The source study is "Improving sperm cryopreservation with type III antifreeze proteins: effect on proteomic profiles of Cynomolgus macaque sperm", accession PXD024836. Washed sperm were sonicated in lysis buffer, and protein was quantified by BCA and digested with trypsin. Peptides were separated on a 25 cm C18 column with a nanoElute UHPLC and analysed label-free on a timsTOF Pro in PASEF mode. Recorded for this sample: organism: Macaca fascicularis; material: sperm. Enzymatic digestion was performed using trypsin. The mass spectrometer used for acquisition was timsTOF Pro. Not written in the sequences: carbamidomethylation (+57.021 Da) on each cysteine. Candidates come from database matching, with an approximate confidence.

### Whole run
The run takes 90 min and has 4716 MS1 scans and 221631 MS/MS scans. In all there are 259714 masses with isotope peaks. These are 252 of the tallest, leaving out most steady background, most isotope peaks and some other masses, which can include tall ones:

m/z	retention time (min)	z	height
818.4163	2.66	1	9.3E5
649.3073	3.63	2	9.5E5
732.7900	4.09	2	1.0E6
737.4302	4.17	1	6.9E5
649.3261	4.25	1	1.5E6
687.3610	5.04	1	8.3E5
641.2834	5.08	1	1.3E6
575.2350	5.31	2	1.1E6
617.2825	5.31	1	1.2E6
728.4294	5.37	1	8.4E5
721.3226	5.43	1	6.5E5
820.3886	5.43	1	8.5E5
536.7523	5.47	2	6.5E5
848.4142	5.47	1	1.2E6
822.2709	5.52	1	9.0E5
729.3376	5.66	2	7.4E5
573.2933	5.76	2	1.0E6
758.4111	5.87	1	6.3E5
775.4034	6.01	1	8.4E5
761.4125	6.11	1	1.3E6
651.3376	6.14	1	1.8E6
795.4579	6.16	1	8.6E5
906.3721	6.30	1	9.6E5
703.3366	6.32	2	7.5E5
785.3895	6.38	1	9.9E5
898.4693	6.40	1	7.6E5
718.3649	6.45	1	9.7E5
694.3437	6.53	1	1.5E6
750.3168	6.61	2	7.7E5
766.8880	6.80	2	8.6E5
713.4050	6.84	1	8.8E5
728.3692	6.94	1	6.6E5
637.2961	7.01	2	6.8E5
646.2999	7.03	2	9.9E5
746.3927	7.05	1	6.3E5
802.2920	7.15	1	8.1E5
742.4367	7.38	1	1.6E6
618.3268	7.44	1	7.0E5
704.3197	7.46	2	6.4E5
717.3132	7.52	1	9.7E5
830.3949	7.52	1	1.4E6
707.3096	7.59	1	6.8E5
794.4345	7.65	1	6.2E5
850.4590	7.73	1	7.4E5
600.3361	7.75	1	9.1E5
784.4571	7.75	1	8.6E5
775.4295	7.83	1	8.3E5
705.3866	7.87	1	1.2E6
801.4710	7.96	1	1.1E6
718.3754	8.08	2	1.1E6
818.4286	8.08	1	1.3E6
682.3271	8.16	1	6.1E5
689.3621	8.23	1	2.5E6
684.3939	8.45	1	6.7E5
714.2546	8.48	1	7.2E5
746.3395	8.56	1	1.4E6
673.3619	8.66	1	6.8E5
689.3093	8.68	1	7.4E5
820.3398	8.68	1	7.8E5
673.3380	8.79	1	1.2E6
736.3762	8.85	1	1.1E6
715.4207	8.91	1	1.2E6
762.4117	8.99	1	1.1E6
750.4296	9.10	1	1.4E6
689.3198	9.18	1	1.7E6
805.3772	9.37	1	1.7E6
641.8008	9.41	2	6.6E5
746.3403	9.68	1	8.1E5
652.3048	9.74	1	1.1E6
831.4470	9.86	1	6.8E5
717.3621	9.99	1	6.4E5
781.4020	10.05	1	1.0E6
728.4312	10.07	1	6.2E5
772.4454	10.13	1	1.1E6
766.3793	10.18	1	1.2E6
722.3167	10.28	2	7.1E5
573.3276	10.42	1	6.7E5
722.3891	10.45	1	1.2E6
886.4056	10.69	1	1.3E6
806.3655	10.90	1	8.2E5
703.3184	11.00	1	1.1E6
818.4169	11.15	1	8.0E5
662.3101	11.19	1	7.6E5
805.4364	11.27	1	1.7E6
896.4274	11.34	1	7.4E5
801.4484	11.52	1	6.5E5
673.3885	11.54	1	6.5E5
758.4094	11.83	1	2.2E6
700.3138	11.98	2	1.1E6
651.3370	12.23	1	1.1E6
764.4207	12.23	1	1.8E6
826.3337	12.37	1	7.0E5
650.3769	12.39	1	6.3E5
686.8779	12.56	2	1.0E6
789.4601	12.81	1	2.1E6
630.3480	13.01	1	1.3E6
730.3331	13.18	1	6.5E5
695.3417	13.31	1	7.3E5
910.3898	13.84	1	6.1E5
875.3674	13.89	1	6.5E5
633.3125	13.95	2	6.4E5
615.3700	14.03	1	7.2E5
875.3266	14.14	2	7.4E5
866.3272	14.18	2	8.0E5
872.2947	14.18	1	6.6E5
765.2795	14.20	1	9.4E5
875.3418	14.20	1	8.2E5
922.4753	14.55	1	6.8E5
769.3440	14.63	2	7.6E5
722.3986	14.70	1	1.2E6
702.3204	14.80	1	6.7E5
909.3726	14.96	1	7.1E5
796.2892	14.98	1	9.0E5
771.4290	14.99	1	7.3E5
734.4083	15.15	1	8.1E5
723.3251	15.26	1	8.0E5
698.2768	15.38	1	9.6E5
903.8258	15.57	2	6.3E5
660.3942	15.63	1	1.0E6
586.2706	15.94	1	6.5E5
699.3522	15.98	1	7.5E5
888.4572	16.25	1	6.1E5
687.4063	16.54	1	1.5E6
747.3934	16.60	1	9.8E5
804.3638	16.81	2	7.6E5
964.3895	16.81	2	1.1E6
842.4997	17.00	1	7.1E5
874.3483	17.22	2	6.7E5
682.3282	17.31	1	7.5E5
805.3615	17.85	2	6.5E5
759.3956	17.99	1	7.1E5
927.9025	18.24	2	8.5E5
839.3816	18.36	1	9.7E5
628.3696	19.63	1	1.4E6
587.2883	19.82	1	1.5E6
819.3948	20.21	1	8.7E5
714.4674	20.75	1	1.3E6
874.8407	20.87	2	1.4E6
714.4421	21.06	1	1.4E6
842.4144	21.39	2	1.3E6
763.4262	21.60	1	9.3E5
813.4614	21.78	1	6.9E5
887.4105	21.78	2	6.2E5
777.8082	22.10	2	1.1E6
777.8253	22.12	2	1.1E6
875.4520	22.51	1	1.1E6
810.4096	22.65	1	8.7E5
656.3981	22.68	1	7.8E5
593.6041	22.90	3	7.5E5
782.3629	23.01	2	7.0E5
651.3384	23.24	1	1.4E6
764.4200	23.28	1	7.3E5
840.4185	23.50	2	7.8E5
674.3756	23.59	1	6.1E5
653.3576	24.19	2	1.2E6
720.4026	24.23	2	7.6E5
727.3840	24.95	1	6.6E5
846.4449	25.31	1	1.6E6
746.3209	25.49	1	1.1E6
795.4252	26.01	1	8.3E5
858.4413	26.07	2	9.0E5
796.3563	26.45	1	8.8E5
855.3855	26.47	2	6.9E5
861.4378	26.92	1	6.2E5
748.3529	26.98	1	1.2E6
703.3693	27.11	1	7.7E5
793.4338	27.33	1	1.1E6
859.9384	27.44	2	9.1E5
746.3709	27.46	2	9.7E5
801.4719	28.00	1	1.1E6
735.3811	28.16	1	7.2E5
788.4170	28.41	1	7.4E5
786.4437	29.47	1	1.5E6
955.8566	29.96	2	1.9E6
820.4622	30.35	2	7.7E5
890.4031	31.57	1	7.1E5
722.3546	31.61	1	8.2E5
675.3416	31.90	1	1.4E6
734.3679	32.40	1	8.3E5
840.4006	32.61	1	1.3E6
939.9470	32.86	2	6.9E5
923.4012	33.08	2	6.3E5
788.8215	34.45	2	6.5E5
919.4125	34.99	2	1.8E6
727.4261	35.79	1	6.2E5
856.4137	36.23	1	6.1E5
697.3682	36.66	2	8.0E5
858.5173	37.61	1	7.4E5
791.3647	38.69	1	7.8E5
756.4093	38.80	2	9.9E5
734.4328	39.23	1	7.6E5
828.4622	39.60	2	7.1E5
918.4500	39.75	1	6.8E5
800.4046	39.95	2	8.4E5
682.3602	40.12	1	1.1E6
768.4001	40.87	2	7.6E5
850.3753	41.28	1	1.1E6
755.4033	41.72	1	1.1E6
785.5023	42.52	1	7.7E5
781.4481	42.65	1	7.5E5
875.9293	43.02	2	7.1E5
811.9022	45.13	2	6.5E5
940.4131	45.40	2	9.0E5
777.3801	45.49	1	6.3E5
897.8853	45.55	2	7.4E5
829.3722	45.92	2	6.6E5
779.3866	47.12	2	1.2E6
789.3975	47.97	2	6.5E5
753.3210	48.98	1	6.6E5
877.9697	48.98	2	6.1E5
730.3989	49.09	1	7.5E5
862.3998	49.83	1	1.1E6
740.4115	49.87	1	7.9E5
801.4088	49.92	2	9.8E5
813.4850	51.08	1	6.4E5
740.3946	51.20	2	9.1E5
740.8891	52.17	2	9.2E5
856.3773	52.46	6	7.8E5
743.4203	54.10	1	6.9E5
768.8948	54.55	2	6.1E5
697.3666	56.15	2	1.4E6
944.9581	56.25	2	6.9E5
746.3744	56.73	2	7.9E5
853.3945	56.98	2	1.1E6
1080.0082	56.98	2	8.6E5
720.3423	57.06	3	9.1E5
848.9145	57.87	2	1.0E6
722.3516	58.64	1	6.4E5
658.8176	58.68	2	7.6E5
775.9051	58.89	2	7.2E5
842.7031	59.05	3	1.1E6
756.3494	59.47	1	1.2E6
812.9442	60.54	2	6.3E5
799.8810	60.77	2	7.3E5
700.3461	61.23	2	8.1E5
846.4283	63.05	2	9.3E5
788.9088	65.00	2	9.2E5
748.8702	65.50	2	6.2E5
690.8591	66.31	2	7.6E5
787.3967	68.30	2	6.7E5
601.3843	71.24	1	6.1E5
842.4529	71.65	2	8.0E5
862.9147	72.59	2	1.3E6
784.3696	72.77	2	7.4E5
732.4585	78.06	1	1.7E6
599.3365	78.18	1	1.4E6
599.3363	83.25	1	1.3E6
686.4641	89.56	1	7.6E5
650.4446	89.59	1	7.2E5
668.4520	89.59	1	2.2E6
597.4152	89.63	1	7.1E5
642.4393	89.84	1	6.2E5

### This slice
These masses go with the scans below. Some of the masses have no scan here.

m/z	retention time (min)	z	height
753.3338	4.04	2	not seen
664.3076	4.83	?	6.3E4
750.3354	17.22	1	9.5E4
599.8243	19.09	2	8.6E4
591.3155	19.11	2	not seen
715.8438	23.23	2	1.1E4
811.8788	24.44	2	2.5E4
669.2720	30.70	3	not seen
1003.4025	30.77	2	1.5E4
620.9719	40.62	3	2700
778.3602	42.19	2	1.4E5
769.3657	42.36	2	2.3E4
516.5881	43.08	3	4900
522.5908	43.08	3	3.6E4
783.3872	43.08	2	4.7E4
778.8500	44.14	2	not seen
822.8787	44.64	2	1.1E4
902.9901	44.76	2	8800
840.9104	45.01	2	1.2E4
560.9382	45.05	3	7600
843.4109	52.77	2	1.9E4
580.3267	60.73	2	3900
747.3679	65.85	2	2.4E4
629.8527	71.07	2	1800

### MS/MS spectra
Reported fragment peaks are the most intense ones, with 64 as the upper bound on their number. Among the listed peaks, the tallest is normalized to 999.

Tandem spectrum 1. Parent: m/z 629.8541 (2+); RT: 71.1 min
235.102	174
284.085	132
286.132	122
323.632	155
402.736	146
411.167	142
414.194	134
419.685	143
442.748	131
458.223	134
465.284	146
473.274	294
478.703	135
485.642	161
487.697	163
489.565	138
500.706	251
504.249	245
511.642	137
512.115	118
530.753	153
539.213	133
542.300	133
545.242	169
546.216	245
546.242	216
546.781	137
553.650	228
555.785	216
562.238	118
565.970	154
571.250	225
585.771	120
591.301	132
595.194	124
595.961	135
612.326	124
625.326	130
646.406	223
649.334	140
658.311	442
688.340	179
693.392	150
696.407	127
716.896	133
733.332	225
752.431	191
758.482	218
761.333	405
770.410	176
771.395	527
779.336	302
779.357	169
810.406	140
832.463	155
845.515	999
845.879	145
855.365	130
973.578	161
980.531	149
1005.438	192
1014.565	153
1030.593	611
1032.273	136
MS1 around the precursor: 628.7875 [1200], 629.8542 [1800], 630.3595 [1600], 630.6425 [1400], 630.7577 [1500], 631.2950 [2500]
Ranking: {"DIGQSLRPLFL": "very high, 99%"}
Peak labels:
ion	m/z
y7	845.515
y9	1030.593
y6	758.482
b7	770.410
y8	973.578
b4	414.194

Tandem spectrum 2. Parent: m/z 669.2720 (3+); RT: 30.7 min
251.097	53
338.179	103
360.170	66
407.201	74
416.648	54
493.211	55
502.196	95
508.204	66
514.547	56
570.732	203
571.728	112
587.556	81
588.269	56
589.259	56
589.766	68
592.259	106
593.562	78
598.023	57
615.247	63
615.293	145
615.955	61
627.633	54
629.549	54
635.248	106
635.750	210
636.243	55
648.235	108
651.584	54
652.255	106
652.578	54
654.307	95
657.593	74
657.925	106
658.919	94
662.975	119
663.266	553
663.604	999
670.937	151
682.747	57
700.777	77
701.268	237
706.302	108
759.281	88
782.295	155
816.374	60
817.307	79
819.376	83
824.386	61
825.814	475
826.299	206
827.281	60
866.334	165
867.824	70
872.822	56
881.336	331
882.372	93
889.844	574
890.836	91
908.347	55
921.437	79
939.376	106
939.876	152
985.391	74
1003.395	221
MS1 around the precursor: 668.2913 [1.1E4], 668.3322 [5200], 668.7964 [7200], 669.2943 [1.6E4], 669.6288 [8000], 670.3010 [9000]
Ranking: {"QVQSYMEHHCNNSTDR": "very high, 99%"}
Peak labels:
ion	m/z
precursor-NH3(3+)	663.604
y14(2+)	889.844
precursor-H2O(3+)	663.266
y13(2+)	825.814
y14-NH3(2+)	881.336
y8	1003.395
y9(2+)	570.732
y7	866.334
y12(2+)	782.295
y15(2+) isotope	939.876
y6	706.302
y5	592.259
y10(2+)	635.248
y15(2+)	939.376
b3-H2O	338.179
y8(2+)	502.196
y13-NH3(2+)	817.307
y14(3+)	593.562
y11(2+)	700.777
y8-H2O	985.391
b5-NH3	589.259
b5-H2O	588.269
b8-H2O(2+)	493.211

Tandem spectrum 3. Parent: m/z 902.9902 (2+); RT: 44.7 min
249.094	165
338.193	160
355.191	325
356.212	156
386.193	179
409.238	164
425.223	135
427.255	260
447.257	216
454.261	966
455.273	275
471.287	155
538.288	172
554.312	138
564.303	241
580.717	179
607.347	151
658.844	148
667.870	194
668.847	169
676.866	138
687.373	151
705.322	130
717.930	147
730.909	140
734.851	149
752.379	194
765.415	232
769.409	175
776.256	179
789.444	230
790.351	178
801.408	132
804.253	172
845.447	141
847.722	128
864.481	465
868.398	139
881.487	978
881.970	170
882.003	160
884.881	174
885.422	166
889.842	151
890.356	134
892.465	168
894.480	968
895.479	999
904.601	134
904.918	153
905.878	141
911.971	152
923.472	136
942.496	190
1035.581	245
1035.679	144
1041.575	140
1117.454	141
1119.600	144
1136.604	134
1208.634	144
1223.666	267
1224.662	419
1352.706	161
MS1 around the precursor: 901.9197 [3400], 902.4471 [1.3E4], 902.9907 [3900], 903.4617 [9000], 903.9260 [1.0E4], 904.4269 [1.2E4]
Ranking: {"SPVAVQSTK[Carbamyl]VNLLYSR": "high, 90%"}
Peak labels:
ion	m/z
precursor-NH3(2+)	894.480
b5	454.261
y7	864.481
b4	355.191
y10	1223.666
y8	1035.581
b6-H2O	564.303
y6	765.415
b8-H2O	752.379
y4	538.288
y9-NH3	1119.600
b9-H2O	923.472
b11-H2O	1136.604

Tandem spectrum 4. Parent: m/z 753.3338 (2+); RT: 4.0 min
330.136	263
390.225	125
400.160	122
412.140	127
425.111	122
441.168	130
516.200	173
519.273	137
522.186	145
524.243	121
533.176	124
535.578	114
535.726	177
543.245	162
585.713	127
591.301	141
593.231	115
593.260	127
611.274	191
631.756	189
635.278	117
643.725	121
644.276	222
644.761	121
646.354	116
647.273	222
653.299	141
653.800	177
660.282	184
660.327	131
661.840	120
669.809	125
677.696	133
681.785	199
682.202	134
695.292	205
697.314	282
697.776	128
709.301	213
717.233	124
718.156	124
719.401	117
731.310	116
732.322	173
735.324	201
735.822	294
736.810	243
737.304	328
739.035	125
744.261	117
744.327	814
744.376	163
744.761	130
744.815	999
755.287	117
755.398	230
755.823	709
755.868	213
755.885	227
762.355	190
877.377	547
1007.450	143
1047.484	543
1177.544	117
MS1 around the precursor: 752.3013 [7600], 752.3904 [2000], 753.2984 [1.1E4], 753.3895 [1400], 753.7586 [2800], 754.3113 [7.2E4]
Ranking: {"NSQEGIDNEEKDK": "very high, 99%"}
Peak labels:
ion	m/z
precursor-NH3(2+)	744.815
precursor-H2O(2+)	744.327
y7	877.377
y9	1047.484
b3	330.136
y11-NH3(2+)	644.276
b6-H2O	611.274
y6	762.355
b5	516.200
y4	519.273
b4-H2O	441.168
y3	390.225
y9(2+)	524.243

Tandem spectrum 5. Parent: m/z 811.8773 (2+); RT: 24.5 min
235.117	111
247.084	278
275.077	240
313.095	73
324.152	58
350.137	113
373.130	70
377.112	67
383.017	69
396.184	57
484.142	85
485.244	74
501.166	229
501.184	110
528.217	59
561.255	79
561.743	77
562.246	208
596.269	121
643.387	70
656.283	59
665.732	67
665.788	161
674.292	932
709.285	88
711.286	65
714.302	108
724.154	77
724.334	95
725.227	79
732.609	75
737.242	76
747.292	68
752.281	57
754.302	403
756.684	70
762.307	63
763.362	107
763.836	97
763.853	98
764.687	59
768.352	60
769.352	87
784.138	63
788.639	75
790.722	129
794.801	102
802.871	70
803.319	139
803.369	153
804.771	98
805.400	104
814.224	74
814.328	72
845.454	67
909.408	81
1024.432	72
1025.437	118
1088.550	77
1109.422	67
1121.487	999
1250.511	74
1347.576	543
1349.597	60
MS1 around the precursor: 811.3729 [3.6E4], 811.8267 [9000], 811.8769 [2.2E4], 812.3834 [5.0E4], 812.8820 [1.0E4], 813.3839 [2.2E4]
Ranking: {"PHDWDQSNQLQVR": "low, 45%"}
Peak labels:
ion	m/z
precursor-NH3(2+)	803.369
b2	235.117
y12(2+)	763.362
precursor-H2O(2+)	802.871
y5	643.387
b11	1349.597

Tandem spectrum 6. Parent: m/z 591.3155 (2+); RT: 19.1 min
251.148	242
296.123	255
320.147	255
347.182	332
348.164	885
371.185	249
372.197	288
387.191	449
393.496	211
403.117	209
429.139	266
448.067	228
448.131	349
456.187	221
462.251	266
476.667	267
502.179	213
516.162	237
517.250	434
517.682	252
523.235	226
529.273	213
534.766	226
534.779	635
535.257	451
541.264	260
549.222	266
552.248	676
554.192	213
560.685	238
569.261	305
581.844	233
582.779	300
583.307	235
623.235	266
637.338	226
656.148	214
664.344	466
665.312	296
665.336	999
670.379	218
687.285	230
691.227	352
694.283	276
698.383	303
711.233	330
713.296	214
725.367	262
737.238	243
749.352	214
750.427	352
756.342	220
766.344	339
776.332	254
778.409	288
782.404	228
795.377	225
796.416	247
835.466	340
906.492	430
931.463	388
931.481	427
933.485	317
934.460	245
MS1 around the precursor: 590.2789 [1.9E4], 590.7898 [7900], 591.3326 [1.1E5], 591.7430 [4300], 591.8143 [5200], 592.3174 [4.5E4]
Ranking: not identified

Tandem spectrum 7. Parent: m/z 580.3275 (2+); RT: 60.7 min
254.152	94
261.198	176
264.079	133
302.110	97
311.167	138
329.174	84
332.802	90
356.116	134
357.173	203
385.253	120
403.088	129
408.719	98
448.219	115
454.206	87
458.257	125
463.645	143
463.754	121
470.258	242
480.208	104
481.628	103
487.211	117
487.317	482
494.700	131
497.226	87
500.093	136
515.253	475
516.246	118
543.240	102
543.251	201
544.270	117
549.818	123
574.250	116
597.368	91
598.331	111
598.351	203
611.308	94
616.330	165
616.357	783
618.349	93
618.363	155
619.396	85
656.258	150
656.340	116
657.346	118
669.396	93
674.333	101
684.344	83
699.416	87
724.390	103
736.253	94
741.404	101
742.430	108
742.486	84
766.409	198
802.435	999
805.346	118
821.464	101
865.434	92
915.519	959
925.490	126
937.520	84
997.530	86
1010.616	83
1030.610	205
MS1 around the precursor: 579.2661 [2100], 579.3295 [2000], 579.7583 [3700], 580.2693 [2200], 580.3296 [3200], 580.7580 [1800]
Ranking: {"MLLWEGGLIK": "moderate, 75%"}
Peak labels:
ion	m/z
y7	802.435
y8	915.519
y6	616.357
y5	487.317
y6-H2O	598.351
y9-H2O	1010.616

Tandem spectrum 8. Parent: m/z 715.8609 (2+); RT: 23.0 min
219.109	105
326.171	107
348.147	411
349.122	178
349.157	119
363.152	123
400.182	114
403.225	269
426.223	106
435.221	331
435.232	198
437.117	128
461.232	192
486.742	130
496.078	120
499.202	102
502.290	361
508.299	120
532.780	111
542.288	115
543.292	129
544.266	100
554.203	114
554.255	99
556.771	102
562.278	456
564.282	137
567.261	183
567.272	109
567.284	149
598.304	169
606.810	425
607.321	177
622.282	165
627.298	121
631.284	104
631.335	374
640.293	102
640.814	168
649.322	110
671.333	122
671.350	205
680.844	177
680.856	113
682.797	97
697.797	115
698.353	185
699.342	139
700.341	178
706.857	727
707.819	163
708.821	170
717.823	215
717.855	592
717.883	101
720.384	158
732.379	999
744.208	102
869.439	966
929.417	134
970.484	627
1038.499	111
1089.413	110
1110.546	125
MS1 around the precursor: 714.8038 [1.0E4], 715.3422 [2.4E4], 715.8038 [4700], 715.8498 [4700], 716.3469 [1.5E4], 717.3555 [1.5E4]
Ranking: {"AFELTHTEVVER": "very high, 99%"}
Peak labels:
ion	m/z
y6	732.379
y7	869.439
precursor-H2O(2+)	706.857
y8	970.484
b5	562.278
y10(2+)	606.810
b3	348.147
y5	631.335
y4	502.290
y7(2+)	435.221
y3	403.225
y11-H2O(2+)	671.350
b4	461.232
y10-NH3(2+)	598.304
b6	699.342
b10(2+)	564.282
b8	929.417
y9(2+)	542.288
y7-H2O(2+)	426.223
b2	219.109
b5-H2O	544.266

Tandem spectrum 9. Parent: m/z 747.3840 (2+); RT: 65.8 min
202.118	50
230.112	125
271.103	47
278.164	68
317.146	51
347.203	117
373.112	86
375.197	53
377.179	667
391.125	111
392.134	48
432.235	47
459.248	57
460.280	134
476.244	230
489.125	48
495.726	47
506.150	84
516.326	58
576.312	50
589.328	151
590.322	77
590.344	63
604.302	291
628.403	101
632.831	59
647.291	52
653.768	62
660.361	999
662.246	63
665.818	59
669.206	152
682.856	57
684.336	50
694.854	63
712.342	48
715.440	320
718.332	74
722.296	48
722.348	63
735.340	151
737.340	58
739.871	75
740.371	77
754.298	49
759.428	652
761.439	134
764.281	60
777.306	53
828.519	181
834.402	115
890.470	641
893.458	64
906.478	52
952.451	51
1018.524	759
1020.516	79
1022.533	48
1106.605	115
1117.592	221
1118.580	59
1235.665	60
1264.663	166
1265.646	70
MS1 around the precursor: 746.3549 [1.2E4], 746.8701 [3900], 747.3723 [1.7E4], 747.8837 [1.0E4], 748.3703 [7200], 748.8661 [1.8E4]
Ranking: {"TQFVQMVAELATR": "very high, 99%"}
Peak labels:
ion	m/z
y6	660.361
y9	1018.524
b3	377.179
y7	759.428
y8	890.470
b5	604.302
b4	476.244
y10	1117.592
y11	1264.663
y5	589.328
b6	735.340
y4	460.280
b2	230.112
y3	347.203
b7	834.402
y11(2+)	632.831
internal QFV	375.197
a2	202.118
a5	576.312

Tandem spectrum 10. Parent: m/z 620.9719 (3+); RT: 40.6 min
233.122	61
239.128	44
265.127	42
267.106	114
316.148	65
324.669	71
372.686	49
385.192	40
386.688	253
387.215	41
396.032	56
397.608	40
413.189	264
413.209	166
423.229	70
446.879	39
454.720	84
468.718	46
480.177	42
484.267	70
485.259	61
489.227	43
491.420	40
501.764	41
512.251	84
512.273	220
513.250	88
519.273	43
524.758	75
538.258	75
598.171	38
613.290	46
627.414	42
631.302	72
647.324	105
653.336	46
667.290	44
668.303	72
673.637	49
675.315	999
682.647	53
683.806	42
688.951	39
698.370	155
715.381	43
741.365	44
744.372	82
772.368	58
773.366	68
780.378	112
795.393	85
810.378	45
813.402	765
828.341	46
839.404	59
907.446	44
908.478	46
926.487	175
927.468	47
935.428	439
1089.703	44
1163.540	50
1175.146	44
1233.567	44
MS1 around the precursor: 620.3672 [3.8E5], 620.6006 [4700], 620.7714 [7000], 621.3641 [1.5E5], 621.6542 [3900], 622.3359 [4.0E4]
Ranking: {"GAFHVYPYLDSVVHEK": "very high, 99%"}
Peak labels:
ion	m/z
b6	675.315
y7	813.402
b8	935.428
b4	413.189
b7(2+)	386.688
y4	512.273
y8	926.487
y3	413.209
y6	698.370
internal HE	267.106
a6	647.324
y7-H2O	795.393
b5	512.251
a7	744.372
b9(2+)	524.758
internal SVVH	423.229
internal LDS	316.148
b7	772.368
b10	1163.540
y8-H2O	908.478
internal PYLD	489.227
a4	385.192

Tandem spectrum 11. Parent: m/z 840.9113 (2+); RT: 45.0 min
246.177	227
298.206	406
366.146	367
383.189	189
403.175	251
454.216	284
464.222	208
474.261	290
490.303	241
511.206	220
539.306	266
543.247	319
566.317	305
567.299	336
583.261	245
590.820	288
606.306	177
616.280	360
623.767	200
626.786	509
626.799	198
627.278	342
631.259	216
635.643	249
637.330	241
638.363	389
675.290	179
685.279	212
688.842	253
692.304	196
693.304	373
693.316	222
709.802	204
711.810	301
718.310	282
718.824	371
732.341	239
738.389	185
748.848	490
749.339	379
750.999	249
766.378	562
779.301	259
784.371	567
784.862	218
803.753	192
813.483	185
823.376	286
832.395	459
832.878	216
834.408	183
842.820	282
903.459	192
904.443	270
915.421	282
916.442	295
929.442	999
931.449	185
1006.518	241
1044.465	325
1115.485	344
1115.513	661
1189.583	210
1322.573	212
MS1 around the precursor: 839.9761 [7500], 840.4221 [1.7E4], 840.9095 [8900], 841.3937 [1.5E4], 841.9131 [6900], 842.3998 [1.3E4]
Ranking: {"LALMHAEYFMNNVK": "very high, 99%"}
Peak labels:
ion	m/z
b8	929.442
y9	1115.513
y13(2+)	784.371
b7	766.378
y12(2+)	748.848
precursor-NH3(2+)	832.395
b3	298.206
y8	1044.465
b5	566.317
y4	474.261
b12(2+)	718.310
y7	915.421
b6	637.330
y2	246.177
b12-NH3(2+)	709.802
y10(2+)	626.799
y11(2+)	692.304
a7	738.389

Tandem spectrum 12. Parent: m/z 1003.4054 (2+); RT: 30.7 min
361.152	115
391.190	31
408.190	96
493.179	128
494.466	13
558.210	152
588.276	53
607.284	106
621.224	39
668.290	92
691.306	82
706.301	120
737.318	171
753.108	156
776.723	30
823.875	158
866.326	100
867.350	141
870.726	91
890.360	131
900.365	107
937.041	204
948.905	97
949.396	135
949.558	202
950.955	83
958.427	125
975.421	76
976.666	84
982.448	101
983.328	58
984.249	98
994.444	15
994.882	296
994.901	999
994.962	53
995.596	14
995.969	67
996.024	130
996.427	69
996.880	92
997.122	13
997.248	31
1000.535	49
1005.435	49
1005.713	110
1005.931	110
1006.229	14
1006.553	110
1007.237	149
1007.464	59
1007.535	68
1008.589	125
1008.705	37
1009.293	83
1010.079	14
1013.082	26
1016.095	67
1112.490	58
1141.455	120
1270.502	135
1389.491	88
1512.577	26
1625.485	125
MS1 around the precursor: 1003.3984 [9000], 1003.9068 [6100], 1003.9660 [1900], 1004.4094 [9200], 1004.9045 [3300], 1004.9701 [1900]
Ranking: {"QVQSYMEHHCNNSTDR": "low, 40%"}
Peak labels:
ion	m/z
precursor-NH3(2+)	994.901
b6	737.318
y6	706.301
y7	866.326
b5-H2O	588.276
y3	391.190

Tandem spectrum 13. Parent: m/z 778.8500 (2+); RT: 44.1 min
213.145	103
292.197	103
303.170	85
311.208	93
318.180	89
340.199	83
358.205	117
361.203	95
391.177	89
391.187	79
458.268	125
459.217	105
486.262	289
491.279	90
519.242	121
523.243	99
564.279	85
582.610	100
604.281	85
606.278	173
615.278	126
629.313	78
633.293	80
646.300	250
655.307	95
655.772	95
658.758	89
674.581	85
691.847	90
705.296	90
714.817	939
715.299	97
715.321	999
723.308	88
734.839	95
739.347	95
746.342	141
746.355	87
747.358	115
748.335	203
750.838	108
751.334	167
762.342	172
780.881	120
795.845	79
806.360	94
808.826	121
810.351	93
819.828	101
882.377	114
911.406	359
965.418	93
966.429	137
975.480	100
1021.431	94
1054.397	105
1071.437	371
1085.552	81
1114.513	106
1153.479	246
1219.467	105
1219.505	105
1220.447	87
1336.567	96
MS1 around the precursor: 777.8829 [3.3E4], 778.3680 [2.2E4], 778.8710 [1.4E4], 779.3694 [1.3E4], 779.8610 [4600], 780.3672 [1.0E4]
Ranking: {"GAPIFCYDEIN[Deamidated]TR": "moderate, 70%"}
Peak labels:
ion	m/z
y11(2+) isotope	715.321
y11(2+)	714.817
y8	1071.437
y7	911.406
b5	486.262
b6	646.300
y6	748.335
a5	458.268
internal PIF	358.205
y8-NH3	1054.397
y3	391.187

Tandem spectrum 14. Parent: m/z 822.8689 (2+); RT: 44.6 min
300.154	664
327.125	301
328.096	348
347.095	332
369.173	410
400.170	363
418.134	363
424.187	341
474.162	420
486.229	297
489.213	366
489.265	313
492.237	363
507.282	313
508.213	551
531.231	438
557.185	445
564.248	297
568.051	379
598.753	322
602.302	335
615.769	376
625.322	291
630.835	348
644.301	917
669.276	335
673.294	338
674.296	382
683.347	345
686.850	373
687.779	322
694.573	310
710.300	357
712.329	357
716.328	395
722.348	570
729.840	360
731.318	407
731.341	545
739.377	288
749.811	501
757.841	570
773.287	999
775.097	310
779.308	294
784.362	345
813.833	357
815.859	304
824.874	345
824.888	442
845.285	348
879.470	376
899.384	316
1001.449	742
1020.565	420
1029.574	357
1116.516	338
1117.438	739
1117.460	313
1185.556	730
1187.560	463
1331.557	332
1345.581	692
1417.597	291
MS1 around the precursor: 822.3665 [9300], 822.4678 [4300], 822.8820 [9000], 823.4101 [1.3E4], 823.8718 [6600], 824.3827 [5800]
Ranking: {"DAICAISCHPYQPL": "low, 50%"}
Peak labels:
ion	m/z
b6	644.301
y8	1001.449
y10	1185.556
y11	1345.581
b3	300.154
b7	731.341
b5	531.231
y12(2+)	729.840
y11(2+)	673.294
internal PYQP	486.229

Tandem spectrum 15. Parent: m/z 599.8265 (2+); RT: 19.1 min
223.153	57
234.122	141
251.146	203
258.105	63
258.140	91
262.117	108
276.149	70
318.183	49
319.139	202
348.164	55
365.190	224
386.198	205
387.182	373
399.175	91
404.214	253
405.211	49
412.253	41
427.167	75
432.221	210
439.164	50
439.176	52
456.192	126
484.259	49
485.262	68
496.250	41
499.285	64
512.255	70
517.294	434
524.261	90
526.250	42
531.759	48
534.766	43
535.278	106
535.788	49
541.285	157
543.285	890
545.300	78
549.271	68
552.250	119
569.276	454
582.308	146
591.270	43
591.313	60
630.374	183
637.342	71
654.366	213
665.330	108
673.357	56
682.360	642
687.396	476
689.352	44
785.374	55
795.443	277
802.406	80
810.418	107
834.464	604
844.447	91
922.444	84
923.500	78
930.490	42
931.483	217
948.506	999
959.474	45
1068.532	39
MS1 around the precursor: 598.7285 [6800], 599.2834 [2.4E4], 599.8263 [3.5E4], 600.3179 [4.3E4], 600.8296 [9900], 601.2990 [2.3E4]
Ranking: {"IHNFGLIQEK": "very high, 99%"}
Peak labels:
ion	m/z
y8	948.506
y9(2+)	543.285
b6	682.360
y7	834.464
y6	687.396
b5	569.276
y4	517.294
y3-NH3	387.182
b7	795.443
y3	404.214
b3	365.190
y8-NH3	931.483
a6	654.366
internal NFGL	432.221
y3-H2O	386.198
b2	251.146
internal NFG	319.139
y5	630.374
a5	541.285
internal NF-CO	234.122
internal HNFG	456.192
b5-NH3	552.250
internal NF	262.117
b6-NH3	665.330
internal HNF	399.175
y2-H2O	258.140
b8	923.500
b4	512.255
y2	276.149
y4-H2O	499.285
internal QE	258.105
precursor-NH3(2+)	591.313
a2	223.153
b3-NH3	348.164
a4	484.259
y9-NH3(2+)	534.766
y8-H2O	930.490
internal GLIQ	412.253
y9-NH3	1068.532

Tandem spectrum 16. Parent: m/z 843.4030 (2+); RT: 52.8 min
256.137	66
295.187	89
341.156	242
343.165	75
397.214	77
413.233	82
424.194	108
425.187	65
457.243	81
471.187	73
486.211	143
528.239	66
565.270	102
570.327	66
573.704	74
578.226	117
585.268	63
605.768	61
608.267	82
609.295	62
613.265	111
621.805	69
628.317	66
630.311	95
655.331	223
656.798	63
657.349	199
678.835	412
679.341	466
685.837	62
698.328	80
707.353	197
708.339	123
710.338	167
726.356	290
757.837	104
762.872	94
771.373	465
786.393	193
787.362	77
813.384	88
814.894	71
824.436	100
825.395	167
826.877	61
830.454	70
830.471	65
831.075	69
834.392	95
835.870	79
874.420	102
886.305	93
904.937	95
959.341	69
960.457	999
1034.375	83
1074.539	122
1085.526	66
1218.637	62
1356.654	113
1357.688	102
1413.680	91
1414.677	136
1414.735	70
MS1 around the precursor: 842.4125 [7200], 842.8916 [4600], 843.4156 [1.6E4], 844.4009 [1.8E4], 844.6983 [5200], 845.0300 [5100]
Ranking: {"GSQGPWISSESLYFK": "very high, 99%"}
Peak labels:
ion	m/z
y8	960.457
y11(2+) isotope	679.341
y13(2+)	771.373
y11(2+)	678.835
b7	726.356
internal GPW	341.156
y5	657.349
y12(2+)	707.353
y6	786.393
y12 isotope	1414.677
b7-H2O	708.339
y11	1356.654
b6	613.265
y10(2+)	630.311
precursor-H2O(2+)	834.392
y13-NH3(2+)	762.872
y12	1413.680
b8	813.384
y3	457.243
y14(2+)	814.894
y10-NH3(2+)	621.805
y4	570.327
a6	585.268

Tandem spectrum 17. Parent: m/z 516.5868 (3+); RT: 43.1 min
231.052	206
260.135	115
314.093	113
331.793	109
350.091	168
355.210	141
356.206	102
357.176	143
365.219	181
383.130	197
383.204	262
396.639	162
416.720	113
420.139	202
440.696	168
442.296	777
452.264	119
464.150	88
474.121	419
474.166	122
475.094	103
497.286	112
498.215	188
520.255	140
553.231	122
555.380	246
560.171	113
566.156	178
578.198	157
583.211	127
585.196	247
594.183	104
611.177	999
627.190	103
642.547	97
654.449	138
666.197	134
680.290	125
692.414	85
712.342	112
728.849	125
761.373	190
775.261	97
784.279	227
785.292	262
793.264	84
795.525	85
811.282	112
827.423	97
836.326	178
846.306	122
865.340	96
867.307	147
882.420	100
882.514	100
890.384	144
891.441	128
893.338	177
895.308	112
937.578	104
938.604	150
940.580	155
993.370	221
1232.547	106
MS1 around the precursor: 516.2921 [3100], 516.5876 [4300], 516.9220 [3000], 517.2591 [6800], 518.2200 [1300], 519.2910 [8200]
Ranking: {"T[Dehydrated]DDCHPWVLPVVK": "very low, 35%", "TD[Dehydrated]DCHPWVLPVVK": "very low, 25%", "TDD[Dehydrated]CHPWVLPVVK": "very low, 25%"}
The peaks do not settle the modification site.
Peak labels for the first candidate:
ion	m/z
b5	611.177
y4	442.296
b4	474.121
internal PWV	383.204
y5	555.380
b8	993.370
internal HPWV	520.255
y6	654.449
b3	314.093
y8	937.578

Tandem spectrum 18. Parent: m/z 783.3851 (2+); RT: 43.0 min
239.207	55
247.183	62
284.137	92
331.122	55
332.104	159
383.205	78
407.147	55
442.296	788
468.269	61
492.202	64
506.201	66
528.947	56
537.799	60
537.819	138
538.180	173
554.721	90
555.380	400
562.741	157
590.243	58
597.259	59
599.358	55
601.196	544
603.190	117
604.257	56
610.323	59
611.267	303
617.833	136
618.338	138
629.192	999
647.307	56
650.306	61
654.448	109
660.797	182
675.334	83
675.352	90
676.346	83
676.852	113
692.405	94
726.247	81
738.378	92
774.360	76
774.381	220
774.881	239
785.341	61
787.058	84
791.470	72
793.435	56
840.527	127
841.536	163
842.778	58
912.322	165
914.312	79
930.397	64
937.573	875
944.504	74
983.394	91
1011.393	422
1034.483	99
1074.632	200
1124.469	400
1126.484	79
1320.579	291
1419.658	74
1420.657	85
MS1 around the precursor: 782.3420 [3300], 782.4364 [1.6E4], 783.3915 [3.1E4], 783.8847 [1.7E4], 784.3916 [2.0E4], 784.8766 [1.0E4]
Ranking: {"TDDCHPWVLPVVK": "very high, 99%"}
Peak labels:
ion	m/z
b5	629.192
y8	937.573
y4	442.296
a5	601.196
b8	1011.393
b9	1124.469
y5	555.380
b10(2+)	611.267
b11	1320.579
precursor-NH3(2+)	774.881
precursor-H2O(2+)	774.381
y9	1074.632
b11(2+)	660.797
b7	912.322
b3	332.104
b9(2+)	562.741
y9(2+)	537.819
y10(2+) isotope	618.338
y10(2+)	617.833
y7	840.527
y6	654.448
internal PWVLPV	692.405
internal PW	284.137
a8	983.394
y11(2+)	675.352
b12 isotope	1420.657
b6	726.247
internal PWV	383.205
b12	1419.658
b8(2+)	506.201

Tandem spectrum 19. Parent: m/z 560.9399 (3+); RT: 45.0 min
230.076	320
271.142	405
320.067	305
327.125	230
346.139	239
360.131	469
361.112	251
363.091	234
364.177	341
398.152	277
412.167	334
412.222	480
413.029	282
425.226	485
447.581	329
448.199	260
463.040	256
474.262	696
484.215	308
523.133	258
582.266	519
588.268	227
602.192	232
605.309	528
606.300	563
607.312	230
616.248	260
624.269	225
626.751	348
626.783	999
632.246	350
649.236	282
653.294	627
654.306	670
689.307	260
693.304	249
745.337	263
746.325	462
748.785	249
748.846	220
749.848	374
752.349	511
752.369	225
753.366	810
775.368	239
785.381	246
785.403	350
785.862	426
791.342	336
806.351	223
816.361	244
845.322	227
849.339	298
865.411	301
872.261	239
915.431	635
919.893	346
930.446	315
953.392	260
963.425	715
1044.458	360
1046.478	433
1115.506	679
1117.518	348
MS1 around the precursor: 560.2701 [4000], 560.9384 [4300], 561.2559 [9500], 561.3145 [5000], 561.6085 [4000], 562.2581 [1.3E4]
Same neutral mass as scan 11, in a different charge state and at about the same time. Shared peaks include scan 11's y4, y7, y9, y10(2+) and y12(2+).
Ranking: {"LALMHAEYFMNNVK": "very high, 99%"}
Peak labels:
ion	m/z
y10(2+)	626.783
y4	474.262
y9	1115.506
y7	915.431
y6	752.369
y12(2+)	748.846

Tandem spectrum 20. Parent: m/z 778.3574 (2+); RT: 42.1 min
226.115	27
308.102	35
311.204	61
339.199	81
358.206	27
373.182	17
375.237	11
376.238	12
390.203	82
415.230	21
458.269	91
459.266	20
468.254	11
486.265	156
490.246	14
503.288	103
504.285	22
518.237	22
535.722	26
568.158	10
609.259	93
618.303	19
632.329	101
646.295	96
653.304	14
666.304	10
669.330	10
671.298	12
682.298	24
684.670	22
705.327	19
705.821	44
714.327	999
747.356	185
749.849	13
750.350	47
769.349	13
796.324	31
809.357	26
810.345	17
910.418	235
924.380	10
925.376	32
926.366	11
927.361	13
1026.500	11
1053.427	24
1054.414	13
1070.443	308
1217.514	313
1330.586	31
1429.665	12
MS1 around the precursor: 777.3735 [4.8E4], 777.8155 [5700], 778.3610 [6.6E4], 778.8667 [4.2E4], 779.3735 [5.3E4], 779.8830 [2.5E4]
Ranking: {"GAPIFCYDEINTR": "very high, 99%"}
Peak labels:
ion	m/z
y11(2+)	714.327
y9	1217.514
y8	1070.443
y7	910.418
y6	747.356
b5	486.265
y4	503.288
y5	632.329
b6	646.295
y9(2+)	609.259
a5	458.269
y3	390.203
b4	339.199
a4	311.204
y11-NH3(2+)	705.821
internal FC	308.102
y10	1330.586
internal PIFCYD	796.324
b3	226.115
internal PIF	358.206
y8(2+)	535.722
b7	809.357
b9	1053.427
internal PIFC	518.237
a6	618.303
y11-H2O(2+)	705.327
y3-NH3	373.182
y12(2+)	749.849
precursor-H2O(2+)	769.349
b5-H2O	468.254
b8	924.380

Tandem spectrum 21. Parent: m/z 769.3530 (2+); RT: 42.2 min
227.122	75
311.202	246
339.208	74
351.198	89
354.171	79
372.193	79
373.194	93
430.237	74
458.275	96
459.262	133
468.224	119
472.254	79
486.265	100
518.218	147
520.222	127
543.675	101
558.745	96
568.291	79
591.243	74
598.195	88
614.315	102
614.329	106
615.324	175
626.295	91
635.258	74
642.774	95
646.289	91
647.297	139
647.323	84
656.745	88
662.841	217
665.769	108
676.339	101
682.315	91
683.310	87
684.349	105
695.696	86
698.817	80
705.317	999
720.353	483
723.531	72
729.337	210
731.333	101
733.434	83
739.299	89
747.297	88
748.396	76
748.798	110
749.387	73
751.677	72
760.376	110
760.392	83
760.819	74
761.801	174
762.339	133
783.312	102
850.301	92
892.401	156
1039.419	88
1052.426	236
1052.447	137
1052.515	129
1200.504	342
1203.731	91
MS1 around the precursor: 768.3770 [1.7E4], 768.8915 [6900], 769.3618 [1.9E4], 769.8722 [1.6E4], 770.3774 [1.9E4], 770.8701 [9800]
Against scan 20, this peptide measures about 18.01 Da lighter. Shared peaks include that scan's b4, b5 and b6. Moved by the same mass: that scan's y3 to 372.193, y5 to 614.329, y6 to 729.337, y7 to 892.401, y8 to 1052.447.
Ranking: {"GAPIFCYDEINT[Dehydrated]R": "moderate, 80%", "GAPIFCYDE[Dehydrated]INTR": "very low, 5%"}
The peaks do not settle the modification site.
Peak labels for the first candidate:
ion	m/z
y11(2+)	705.317
a4	311.202
y6	729.337
y7	892.401
y8-NH3(2+)	518.218
y8	1052.447
y5	614.329
b5	486.265
b6	646.289
y3	372.193
b4	339.208
y9-H2O(2+)	591.243

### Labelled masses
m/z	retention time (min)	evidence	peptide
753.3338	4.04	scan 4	NSQEGIDNEEKDK
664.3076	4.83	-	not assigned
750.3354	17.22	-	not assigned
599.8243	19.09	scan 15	IHNFGLIQEK
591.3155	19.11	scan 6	not assigned
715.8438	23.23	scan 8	AFELTHTEVVER
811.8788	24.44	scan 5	PHDWDQSNQLQVR (only a guess)
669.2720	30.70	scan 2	QVQSYMEHHCNNSTDR
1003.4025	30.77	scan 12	QVQSYMEHHCNNSTDR (only a guess)
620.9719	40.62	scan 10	GAFHVYPYLDSVVHEK
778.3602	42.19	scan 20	GAPIFCYDEINTR
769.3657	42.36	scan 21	GAPIFCYDEINT[Dehydrated]R (site uncertain)
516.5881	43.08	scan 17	T[Dehydrated]DDCHPWVLPVVK (site uncertain)
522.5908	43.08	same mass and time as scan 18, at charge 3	TDDCHPWVLPVVK
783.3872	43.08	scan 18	TDDCHPWVLPVVK
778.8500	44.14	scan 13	GAPIFCYDEIN[Deamidated]TR (uncertain)
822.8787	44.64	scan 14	DAICAISCHPYQPL (uncertain)
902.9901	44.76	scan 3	SPVAVQSTK[Carbamyl]VNLLYSR
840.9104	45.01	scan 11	LALMHAEYFMNNVK
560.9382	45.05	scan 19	LALMHAEYFMNNVK
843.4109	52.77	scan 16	GSQGPWISSESLYFK
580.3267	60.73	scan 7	MLLWEGGLIK (uncertain)
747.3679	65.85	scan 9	TQFVQMVAELATR
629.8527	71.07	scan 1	DIGQSLRPLFL